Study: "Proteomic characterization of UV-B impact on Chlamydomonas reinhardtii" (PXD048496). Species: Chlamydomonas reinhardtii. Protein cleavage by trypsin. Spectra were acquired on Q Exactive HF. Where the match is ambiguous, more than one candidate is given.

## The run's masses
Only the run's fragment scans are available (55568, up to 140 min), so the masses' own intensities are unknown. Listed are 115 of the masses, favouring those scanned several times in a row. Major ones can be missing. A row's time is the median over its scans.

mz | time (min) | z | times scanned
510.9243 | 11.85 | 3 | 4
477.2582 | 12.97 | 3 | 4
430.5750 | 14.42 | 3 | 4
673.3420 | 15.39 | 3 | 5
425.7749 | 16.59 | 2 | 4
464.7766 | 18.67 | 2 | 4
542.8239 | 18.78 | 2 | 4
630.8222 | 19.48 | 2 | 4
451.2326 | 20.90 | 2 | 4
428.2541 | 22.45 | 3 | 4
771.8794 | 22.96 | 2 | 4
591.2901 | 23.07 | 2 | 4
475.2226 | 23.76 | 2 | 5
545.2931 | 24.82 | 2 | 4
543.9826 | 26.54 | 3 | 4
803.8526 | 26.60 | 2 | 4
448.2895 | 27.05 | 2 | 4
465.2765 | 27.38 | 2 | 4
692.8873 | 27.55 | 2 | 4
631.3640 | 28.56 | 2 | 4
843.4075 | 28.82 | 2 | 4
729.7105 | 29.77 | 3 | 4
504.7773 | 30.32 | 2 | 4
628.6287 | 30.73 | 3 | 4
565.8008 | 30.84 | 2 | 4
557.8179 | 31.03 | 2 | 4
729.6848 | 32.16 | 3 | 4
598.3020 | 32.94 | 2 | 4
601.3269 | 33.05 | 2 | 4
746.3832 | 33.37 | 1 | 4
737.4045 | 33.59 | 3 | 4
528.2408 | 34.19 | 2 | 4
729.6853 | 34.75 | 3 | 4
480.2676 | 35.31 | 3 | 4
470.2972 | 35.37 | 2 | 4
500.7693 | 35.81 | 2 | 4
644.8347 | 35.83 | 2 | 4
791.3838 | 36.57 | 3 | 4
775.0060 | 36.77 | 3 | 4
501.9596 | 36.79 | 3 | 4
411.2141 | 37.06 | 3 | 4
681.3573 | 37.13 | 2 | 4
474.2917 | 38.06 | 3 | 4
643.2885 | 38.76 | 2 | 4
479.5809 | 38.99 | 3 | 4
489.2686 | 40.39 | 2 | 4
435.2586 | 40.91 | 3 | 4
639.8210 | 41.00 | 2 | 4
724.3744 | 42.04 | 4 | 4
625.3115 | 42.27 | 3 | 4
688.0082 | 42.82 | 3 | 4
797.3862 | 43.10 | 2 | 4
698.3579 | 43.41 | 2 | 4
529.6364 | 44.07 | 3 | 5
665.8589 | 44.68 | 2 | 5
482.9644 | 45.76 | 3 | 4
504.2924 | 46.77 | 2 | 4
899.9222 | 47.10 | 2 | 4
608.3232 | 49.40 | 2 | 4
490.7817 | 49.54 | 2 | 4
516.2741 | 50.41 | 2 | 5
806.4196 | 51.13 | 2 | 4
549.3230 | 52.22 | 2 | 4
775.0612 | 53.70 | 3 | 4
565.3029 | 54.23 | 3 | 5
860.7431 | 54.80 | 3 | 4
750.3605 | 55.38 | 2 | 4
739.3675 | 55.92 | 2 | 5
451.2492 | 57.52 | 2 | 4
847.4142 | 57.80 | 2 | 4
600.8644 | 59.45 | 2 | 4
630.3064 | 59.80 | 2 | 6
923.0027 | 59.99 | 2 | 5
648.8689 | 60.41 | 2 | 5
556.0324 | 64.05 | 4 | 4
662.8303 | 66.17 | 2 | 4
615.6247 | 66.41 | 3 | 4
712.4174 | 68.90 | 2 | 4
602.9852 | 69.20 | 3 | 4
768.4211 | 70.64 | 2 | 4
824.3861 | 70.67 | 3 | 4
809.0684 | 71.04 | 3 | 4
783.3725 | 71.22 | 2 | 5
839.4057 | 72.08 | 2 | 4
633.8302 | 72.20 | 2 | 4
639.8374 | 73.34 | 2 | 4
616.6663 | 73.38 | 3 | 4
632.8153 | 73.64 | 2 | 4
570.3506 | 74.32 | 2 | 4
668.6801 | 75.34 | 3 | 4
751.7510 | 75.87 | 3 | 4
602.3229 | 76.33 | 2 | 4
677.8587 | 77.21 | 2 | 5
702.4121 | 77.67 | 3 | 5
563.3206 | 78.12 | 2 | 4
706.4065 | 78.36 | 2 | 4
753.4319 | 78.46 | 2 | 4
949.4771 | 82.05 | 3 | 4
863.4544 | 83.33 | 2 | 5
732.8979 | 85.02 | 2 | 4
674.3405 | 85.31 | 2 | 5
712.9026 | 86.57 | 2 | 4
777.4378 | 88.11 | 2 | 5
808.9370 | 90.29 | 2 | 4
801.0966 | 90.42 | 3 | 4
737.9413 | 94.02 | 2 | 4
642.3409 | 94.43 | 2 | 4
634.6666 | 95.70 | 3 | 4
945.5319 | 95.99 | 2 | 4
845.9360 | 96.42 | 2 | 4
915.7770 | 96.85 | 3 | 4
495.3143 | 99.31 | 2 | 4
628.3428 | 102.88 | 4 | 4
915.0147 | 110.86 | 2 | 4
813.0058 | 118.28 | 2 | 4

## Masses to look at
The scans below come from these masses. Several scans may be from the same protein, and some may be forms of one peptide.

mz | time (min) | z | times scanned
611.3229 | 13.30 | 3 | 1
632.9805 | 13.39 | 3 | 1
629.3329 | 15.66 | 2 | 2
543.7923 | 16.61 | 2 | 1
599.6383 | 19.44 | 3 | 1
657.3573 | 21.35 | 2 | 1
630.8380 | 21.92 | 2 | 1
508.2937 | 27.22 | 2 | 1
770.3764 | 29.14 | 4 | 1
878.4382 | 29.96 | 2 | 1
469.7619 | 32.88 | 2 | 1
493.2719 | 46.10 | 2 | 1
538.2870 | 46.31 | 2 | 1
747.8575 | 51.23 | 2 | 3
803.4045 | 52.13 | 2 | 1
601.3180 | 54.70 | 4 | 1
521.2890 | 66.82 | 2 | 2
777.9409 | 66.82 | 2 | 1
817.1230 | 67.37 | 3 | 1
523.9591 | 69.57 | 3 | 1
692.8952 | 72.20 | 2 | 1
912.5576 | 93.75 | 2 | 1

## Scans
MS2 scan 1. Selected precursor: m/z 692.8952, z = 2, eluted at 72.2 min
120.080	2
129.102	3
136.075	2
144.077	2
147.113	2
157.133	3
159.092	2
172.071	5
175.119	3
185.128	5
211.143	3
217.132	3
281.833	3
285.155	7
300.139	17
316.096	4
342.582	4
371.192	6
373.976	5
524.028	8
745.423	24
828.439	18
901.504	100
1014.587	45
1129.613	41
Shortlist:
- ALADLGVEVLTGAR (0.90)
Fragment matches: a2 (157.133) | y1 (175.119) | b2 (185.128) | b4 (371.192) | y7 (745.423) | y9 (901.504) | y10 (1014.587) | y11 (1129.613)

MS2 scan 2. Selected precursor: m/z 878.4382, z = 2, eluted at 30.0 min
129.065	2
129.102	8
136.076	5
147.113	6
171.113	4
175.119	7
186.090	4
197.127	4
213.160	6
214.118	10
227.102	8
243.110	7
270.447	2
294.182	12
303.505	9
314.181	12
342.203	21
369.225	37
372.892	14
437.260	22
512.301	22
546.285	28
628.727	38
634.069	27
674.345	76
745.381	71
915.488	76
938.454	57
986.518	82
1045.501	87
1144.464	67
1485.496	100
Shortlist:
- VGGAGPEAEAAVAGAAAAEGK picked at isotope +2 (0.90)
Fragment matches: a2 (129.102) | y1 (147.113) | b3 (214.118) | internal GGAG (243.110) | y6 (546.285) | y8 (674.345) | y9 (745.381) | y11 (915.488) | y12 (986.518)

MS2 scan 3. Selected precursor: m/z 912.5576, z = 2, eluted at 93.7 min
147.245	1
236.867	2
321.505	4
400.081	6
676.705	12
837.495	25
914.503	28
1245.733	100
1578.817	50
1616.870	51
Shortlist:
- LPVVGLPTPIPIPNLQR (0.60)
Fragment matches: y7 (837.495) | y11 (1245.733)

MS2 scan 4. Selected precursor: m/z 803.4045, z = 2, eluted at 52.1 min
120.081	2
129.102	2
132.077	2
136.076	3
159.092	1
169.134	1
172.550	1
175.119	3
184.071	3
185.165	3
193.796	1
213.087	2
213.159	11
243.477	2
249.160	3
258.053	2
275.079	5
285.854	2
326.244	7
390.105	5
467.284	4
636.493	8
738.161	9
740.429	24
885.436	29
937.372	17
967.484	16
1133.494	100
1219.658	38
Shortlist:
- VLLFPVDDTEDSQK (0.90)
Fragment matches: immonium F (120.081) | y1-H2O (129.102) | a2 (185.165) | b2 (213.159) | b3 (326.244) | y8 (937.372) | y10 (1133.494)

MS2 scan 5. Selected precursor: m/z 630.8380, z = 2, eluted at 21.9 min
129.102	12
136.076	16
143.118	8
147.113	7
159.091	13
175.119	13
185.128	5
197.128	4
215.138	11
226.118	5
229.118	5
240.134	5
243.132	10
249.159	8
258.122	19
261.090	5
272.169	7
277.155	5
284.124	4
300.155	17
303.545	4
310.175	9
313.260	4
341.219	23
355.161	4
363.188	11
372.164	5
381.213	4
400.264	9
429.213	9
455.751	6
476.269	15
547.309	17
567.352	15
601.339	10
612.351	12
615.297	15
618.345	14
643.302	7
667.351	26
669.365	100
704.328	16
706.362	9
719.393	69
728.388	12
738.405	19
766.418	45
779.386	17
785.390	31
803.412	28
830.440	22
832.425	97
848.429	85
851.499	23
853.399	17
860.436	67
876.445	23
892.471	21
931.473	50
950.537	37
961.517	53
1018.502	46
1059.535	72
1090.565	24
Shortlist:
- VAELETAALSEK (0.99)
Fragment matches: y1-H2O (129.102) | a2 (143.118) | y1 (147.113) | b3 (300.155) | y3 (363.188) | y4 (476.269) | y5 (547.309) | y6 (618.345) | y7 (719.393) | y8 (848.429) | y9 (961.517) | y10 (1090.565)

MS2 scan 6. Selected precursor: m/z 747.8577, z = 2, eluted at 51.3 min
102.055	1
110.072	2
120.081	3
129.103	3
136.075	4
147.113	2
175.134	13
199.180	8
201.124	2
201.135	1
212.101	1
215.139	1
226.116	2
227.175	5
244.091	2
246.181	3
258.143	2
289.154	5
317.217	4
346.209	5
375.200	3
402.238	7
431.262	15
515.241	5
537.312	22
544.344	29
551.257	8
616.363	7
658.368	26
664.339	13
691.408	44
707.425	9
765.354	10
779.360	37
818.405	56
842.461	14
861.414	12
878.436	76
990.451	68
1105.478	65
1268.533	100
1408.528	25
Shortlist:
- LLYDGDC(+57.02)PLC(+57.02)LR (0.90)
Fragment matches: immonium Y (136.075) | a2 (199.180) | b2 (227.175) | y5 (658.368) | y6 (818.405) | y8 (990.451) | y9 (1105.478) | y10 (1268.533)

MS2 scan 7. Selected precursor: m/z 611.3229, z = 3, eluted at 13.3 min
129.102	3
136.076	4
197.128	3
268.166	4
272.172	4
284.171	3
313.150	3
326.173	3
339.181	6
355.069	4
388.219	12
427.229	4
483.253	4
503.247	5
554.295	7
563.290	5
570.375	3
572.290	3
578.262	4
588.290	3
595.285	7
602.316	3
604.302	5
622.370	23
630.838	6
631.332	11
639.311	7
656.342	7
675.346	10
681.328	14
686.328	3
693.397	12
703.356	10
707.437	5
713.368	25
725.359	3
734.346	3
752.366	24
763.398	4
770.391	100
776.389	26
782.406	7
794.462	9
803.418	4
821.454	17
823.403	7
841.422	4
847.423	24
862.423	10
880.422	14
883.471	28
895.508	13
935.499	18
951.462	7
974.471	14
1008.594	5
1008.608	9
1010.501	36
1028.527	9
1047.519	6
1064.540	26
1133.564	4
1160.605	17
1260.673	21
Shortlist:
- AASTAVAPVENGAAPAVAHK (0.90)
Fragment matches: y1-H2O (129.102) | internal VAP (268.166) | y2 (284.171) | b4-H2O (313.150) | b6-H2O (483.253) | b7-H2O (554.295) | y6 (622.370) | y13^2 (630.838) | y7 (693.397) | y9 (821.454) | y10 (935.499) | y11-NH3 (1047.519) | y11 (1064.540) | y13 (1260.673)

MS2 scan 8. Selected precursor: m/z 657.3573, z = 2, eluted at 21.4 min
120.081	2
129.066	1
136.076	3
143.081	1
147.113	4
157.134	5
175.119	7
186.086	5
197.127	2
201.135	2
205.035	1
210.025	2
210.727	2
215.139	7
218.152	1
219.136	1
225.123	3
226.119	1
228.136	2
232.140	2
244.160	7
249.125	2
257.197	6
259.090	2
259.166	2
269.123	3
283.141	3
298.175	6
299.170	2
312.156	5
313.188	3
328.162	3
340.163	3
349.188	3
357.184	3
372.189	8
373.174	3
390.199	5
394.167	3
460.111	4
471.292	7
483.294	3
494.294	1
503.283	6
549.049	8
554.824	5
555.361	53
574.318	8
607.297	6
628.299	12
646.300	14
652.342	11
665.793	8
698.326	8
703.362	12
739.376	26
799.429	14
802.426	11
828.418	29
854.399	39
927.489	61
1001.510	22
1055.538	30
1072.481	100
Shortlist:
- ALQAQVEALQDK (0.90)
Fragment matches: y1 (147.113) | a2 (157.134) | b3 (313.188) | y3-H2O (372.189) | y3-NH3 (373.174) | y3 (390.199) | y4 (503.283) | y5 (574.318) | y6 (703.362) | y7 (802.426)

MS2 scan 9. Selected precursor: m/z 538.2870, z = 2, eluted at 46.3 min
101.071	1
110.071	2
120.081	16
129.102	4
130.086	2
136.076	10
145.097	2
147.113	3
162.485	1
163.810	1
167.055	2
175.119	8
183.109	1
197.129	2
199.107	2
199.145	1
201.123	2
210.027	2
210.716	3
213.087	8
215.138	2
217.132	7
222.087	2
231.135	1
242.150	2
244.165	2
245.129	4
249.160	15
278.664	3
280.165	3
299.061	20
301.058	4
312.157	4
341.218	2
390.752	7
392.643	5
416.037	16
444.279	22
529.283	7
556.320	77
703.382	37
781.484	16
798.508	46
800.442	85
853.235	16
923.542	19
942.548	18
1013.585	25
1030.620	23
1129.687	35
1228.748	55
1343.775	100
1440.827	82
Shortlist:
- AGFPFPVNAR (0.60)
Fragment matches: a2 (101.071) | immonium F (120.081) | y1 (175.119) | y5^2 (278.664) | parent-H2O^2 (529.283) | y5 (556.320) | y6 (703.382) | y7 (800.442)
Probably mixed in: ATPDVVAAYRPLLAR, charge 3, m/z 538.31; its peaks: y9 (1030.620) | y10 (1129.687) | y11 (1228.748) | y12 (1343.775) | y13 (1440.827)

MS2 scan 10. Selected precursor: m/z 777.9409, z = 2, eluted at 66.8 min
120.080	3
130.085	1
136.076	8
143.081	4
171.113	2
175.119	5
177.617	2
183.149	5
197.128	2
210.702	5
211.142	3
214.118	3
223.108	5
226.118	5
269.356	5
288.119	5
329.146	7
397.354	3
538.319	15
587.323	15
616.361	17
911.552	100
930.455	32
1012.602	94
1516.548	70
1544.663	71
Shortlist:
- AAADTLTPVVLELGGK (0.90)
Fragment matches: y1-NH3 (130.085) | b2 (143.081) | internal LG (171.113) | internal PV (197.128) | b3 (214.118) | internal ADT (288.119) | b4 (329.146) | internal PVVLE (538.319) | y6 (616.361) | y9 (911.552) | y10 (1012.602)

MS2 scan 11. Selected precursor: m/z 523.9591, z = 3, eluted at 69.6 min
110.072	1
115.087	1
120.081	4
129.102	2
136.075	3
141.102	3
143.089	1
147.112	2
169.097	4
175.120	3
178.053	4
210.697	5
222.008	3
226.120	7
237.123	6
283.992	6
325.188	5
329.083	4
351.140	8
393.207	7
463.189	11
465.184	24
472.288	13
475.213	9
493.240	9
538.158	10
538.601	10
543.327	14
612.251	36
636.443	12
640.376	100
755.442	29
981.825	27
Shortlist:
- TYIDLPQVPALSPR (0.90)
Fragment matches: immonium Y (136.075) | y1 (175.120) | a2 (237.123) | internal PQV (325.188) | y4 (472.288) | b4-H2O (475.213) | y5 (543.327) | y6 (640.376)

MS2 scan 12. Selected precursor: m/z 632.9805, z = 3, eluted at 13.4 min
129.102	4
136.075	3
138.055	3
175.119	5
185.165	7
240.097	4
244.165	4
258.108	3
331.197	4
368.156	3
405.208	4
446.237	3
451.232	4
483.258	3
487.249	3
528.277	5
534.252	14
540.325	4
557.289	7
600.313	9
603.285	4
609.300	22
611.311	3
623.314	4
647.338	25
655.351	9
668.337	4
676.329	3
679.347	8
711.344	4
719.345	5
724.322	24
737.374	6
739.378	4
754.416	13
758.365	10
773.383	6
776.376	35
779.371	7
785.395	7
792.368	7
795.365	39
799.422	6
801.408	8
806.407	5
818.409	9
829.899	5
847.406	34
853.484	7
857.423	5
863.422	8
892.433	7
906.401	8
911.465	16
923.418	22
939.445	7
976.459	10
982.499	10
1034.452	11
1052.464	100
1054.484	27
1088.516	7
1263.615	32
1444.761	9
Shortlist:
- LAEHLDKNEAELETER (0.99)
Fragment matches: y1 (175.119) | y3 (405.208) | b4 (451.232) | y4 (534.252) | y5 (647.338) | b6 (679.347) | y6-H2O (758.365) | y6 (776.376) | y7 (847.406) | y15^2 (892.433) | y8 (976.459)
Probably mixed in: LVEQADYEAAR, charge 2, m/z 632.81; its peaks: y4 (446.237) | y5 (609.300) | y6 (724.322) | y7 (795.365) | y8 (923.418) | y9 (1052.464)

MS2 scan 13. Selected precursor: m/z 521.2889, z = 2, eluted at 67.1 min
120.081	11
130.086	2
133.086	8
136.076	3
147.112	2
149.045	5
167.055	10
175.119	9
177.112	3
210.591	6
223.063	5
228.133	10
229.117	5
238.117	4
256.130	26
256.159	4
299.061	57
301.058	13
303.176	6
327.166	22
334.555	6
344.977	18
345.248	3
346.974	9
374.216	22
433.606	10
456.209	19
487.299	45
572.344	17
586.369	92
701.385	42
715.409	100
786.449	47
Shortlist:
- (+27.99)-NLAEVIAAGR (0.90)
Fragment matches: y1 (175.119) | a2 (228.133) | internal EV (229.117) | b2-H2O (238.117) | b2 (256.130) | y3 (303.176) | b3 (327.166) | y4 (374.216) | b4 (456.209) | y5 (487.299) | y6 (586.369) | y7 (715.409) | y8 (786.449)

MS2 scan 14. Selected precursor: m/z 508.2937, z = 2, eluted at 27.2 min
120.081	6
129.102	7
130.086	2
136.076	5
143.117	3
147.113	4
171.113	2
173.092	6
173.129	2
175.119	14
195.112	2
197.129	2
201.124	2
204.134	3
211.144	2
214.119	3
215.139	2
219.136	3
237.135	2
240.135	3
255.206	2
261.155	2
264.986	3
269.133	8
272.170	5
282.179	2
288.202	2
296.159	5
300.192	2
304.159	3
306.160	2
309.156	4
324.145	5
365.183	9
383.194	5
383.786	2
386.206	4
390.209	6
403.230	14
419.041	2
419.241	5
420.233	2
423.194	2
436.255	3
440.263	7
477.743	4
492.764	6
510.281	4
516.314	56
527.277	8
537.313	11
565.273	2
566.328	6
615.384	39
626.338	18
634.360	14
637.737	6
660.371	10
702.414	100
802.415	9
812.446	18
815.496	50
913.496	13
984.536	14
Shortlist:
- EALSVIVER (0.99)
Fragment matches: a2 (173.092) | internal LS-CO (173.129) | y1 (175.119) | internal LS (201.124) | internal LSV-H2O (282.179) | b3-H2O (296.159) | internal LSV (300.192) | y2 (304.159) | b4-H2O (383.194) | y3-NH3 (386.206) | y3 (403.230) | y4 (516.314) | y5 (615.384) | y6 (702.414) | y7 (815.496)

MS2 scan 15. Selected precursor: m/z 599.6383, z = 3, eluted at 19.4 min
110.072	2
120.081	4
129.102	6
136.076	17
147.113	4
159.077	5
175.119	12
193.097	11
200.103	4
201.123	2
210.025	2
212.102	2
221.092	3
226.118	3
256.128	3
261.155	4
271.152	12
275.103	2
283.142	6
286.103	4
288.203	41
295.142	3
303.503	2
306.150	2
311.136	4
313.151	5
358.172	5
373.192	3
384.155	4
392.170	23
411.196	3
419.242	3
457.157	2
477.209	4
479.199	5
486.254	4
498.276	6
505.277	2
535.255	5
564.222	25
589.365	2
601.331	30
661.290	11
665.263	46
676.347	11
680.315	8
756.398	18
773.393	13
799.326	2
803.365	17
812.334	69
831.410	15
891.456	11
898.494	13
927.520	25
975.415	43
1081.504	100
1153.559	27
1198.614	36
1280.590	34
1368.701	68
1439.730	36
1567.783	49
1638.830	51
Shortlist:
- SAAGAAPASPSRPSWDIR (0.50)
Fragment matches: b2 (159.077) | y1 (175.119) | internal AAG (200.103) | b3-H2O (212.102) | internal PAS (256.128) | y2 (288.203) | b5 (358.172) | b6-H2O (411.196) | y5 (676.347) | y6 (773.393) | y12 (1368.701) | y13 (1439.730) | y15 (1567.783) | y16 (1638.830)

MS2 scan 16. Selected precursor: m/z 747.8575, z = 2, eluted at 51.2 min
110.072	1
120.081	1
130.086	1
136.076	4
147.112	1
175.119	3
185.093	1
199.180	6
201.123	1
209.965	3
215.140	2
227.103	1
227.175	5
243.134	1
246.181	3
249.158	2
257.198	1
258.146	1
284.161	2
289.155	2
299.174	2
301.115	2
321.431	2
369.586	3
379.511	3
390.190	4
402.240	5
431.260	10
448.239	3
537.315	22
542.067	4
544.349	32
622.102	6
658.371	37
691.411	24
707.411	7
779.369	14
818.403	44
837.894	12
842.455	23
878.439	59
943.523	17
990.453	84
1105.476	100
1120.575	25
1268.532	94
Same precursor as scan 6 and at about the same time. The peaks in common include that scan's b2, y5, y6, y8, y9 and y10.
Shortlist:
- LLYDGDC(+57.02)PLC(+57.02)LR (0.99)
Fragment matches: immonium Y (136.076) | y1 (175.119) | a2 (199.180) | b2 (227.175) | y3 (448.239) | y5 (658.371) | y6 (818.403) | y8 (990.453) | y9 (1105.476) | y10 (1268.532)

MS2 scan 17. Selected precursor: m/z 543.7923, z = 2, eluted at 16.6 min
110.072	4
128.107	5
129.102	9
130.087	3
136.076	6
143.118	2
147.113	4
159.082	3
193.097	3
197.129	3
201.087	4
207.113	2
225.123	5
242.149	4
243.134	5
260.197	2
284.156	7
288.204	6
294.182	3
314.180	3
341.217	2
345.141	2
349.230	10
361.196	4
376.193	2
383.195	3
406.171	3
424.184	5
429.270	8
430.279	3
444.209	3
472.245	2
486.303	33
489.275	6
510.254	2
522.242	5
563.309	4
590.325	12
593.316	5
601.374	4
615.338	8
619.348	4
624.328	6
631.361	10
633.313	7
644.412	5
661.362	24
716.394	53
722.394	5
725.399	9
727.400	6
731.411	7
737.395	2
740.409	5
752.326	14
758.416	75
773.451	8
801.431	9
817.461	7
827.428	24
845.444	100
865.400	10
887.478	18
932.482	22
Shortlist:
- GALETEPTLR (0.99)
Fragment matches: b3 (242.149) | y2 (288.204) | b5 (472.245) | y4 (486.303) | y5 (615.338) | y6 (716.394) | y7-H2O (827.428) | y7 (845.444)

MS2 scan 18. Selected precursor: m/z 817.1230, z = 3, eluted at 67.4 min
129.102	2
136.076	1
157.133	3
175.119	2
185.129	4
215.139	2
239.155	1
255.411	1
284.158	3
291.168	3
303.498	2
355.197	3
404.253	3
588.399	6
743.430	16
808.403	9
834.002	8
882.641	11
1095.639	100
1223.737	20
Shortlist:
- LASTLEDLNPTAKPLAAPELLSGK (0.90)
Fragment matches: y1-H2O (129.102) | a2 (157.133) | b2 (185.129) | internal TL (215.139) | y3 (291.168) | b4-H2O (355.197) | y4 (404.253) | y7 (743.430) | y11 (1095.639) | y12 (1223.737)

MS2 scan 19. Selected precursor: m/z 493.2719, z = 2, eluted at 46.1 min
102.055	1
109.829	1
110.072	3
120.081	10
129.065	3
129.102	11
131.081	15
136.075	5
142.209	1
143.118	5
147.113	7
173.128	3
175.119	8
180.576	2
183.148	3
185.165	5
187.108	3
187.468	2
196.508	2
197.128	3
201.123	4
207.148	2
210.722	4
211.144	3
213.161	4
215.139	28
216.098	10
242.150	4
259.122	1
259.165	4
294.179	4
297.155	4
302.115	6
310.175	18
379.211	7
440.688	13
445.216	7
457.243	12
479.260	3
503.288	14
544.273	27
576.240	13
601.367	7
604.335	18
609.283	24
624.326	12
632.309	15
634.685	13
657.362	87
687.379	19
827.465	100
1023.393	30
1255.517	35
Shortlist:
- SAGILSFYK (0.99)
Fragment matches: immonium F (120.081) | internal AG (129.065) | y1-H2O (129.102) | a2 (131.081) | immonium Y (136.075) | y1 (147.113) | internal LS-CO (173.128) | internal LS (201.123) | b3 (216.098) | internal AGI (242.150) | y2 (310.175) | y3 (457.243) | y4 (544.273) | y5 (657.362) | y7 (827.465)

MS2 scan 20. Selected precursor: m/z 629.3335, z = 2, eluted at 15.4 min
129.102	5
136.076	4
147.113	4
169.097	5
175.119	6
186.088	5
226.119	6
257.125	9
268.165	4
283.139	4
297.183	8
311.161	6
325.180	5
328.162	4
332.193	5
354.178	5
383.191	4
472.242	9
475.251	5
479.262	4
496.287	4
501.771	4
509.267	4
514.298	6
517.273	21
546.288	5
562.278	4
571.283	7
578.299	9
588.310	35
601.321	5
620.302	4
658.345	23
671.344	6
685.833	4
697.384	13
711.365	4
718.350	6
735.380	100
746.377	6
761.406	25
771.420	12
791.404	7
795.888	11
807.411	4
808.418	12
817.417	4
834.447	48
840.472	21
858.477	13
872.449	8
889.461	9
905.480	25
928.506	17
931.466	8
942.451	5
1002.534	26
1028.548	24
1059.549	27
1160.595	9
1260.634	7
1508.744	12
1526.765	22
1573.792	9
Shortlist:
- ANAAAAQLAAAEGK picked at isotope +1 (0.85)
Fragment matches: y1-H2O (129.102) | y1 (147.113) | b2 (186.088) | b3 (257.125) | b4 (328.162) | y5 (475.251) | y6 (546.288)

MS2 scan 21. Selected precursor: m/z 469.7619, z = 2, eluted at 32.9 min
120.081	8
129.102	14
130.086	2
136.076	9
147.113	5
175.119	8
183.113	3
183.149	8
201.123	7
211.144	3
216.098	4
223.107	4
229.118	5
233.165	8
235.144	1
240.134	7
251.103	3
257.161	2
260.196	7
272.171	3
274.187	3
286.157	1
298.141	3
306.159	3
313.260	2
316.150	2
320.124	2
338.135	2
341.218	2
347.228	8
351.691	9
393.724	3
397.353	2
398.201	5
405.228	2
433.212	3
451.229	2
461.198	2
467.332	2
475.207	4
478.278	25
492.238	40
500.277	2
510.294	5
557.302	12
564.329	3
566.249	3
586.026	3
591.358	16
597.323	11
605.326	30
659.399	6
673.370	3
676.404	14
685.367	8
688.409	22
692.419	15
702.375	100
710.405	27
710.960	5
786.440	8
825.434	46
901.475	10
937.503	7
Shortlist:
- IDLSYSLK (0.99)
Fragment matches: y1-H2O (129.102) | y1-NH3 (130.086) | immonium Y (136.076) | y1 (147.113) | a2 (201.123) | b2 (229.118) | y2 (260.196) | internal DLS-H2O (298.141) | internal DLS (316.150) | internal SYS-H2O (320.124) | internal SYS (338.135) | y3 (347.228) | y4 (510.294) | y5 (597.323) | y6 (710.405) | y7 (825.434)

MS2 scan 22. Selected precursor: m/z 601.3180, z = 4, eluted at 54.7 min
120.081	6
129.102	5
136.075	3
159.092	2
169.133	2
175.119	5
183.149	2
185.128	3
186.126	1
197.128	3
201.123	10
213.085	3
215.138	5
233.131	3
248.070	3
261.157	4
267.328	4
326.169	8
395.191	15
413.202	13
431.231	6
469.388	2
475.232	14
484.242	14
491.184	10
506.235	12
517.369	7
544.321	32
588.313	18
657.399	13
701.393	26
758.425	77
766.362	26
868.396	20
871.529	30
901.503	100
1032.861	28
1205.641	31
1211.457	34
Shortlist:
- SC(+57.02)KVPGVHDPLDPELTILQQR (0.90)
Fragment matches: y1 (175.119) | b2 (248.070) | internal DPL (326.169) | y3 (431.231) | b4 (475.232) | internal PGVHD (506.235) | y4 (544.321) | y5 (657.399) | b14^2 (766.362) | y7 (871.529)

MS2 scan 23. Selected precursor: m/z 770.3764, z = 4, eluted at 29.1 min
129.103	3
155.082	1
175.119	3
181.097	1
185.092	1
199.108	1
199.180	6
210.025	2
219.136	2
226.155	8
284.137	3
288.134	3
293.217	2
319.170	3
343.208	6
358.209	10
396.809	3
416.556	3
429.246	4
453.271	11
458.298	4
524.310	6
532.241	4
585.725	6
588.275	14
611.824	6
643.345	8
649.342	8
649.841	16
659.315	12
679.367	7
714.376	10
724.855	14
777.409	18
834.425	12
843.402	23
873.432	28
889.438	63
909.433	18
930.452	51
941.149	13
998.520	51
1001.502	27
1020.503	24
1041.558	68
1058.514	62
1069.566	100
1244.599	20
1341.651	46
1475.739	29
Shortlist:
- LLSVERDANAPTM(+15.99)ESPEPVHPSFEAPKN (0.90)
Fragment matches: a2 (199.180) | y3 (358.209) | y4 (429.246) | b5-H2O (524.310) | internal PSFEA (532.241) | y11^2 (611.824) | y13^2 (724.855) | y8 (889.438) | b9 (998.520) | b10 (1069.566)

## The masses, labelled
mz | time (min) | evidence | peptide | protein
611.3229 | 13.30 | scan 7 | AASTAVAPVENGAAPAVAHK | Pmp1
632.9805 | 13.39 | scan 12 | LAEHLDKNEAELETER | Uncharacterized protein (A0A2K3DMB8)
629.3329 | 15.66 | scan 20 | ANAAAAQLAAAEGK picked at isotope +1 | Uncharacterized protein (A0A2K3DMB8)
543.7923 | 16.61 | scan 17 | GALETEPTLR | NDA5
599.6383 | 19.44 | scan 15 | SAAGAAPASPSRPSWDIR (uncertain) | Thiol-disulphide oxidoreductase DCC (A8J306), if the peptide is right
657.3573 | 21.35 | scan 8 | ALQAQVEALQDK | Uncharacterized protein (A0A2K3DMB8)
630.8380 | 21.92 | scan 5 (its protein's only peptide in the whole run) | VAELETAALSEK | Uncharacterized protein (A0A2K3DH93) (rests on one peptide)
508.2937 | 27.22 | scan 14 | EALSVIVER | Thiol-disulphide oxidoreductase DCC (A8J306)
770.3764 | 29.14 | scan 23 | LLSVERDANAPTM(+15.99)ESPEPVHPSFEAPKN | Pmp1
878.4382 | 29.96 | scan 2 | VGGAGPEAEAAVAGAAAAEGK picked at isotope +2 | NDA5
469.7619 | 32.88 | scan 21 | IDLSYSLK | ycf4
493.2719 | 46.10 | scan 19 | SAGILSFYK | Aldehyde dehydrogenase domain-containing protein (A0A2K3E6W5)
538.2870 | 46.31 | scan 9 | AGFPFPVNAR (uncertain) | NDA5, if the peptide is right
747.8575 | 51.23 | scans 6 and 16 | LLYDGDC(+57.02)PLC(+57.02)LR | Thiol-disulphide oxidoreductase DCC (A8J306)
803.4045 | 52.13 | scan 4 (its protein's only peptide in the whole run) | VLLFPVDDTEDSQK | UspA domain-containing protein (A0A2K3CST4) (rests on one peptide)
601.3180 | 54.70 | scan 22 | SC(+57.02)KVPGVHDPLDPELTILQQR | Pmp1
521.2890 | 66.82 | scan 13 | (+27.99)-NLAEVIAAGR | Uncharacterized protein (A8J0R4)
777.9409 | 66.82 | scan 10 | AAADTLTPVVLELGGK | Aldehyde dehydrogenase domain-containing protein (A0A2K3E6W5)
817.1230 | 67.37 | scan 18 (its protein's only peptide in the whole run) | LASTLEDLNPTAKPLAAPELLSGK | Plastid lipid-associated protein/fibrillin conserved domain-containing protein (A0A2K3DY62) (rests on one peptide)
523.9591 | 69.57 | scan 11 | TYIDLPQVPALSPR | Pmp1
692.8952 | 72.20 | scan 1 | ALADLGVEVLTGAR | NDA5
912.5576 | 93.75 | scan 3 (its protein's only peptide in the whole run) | LPVVGLPTPIPIPNLQR (uncertain) | Phospholipid/glycerol acyltransferase domain-containing protein (A0A2K3E5X6), if the peptide is right (rests on one peptide)

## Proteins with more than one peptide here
- Scans 1, 2 and 17: 3 peptides of Putative type II NADH dehydrogenase (NDA5, A6YT86). These scans cover residues 312-325, 408-417 and 524-544 of its 602 residues. Scan 9 may belong here too.
- Scans 6, 14 and 16: 2 peptides of Thiol-disulphide oxidoreductase DCC (CHLRE_03g145587v5, A8J306). These scans cover residues 54-65 and 165-173 of its 198 residues. Scan 15 may belong here too.
- Scans 7, 11, 22 and 23: 4 peptides of LciB (Pmp1, Q0ZAI6). These scans cover residues 53-72, 222-242, 329-342 and 421-448 of its 448 residues.
- Scans 8, 12 and 20: 3 peptides of Uncharacterized protein (CHLRE_06g255100v5, A0A2K3DMB8). These scans cover residues 199-212, 422-433 and 507-522 of its 917 residues.
- Scans 10 and 19: 2 peptides of Aldehyde dehydrogenase domain-containing protein (CHLRE_01g033350v5, A0A2K3E6W5). These scans cover residues 193-201 and 309-324 of its 629 residues.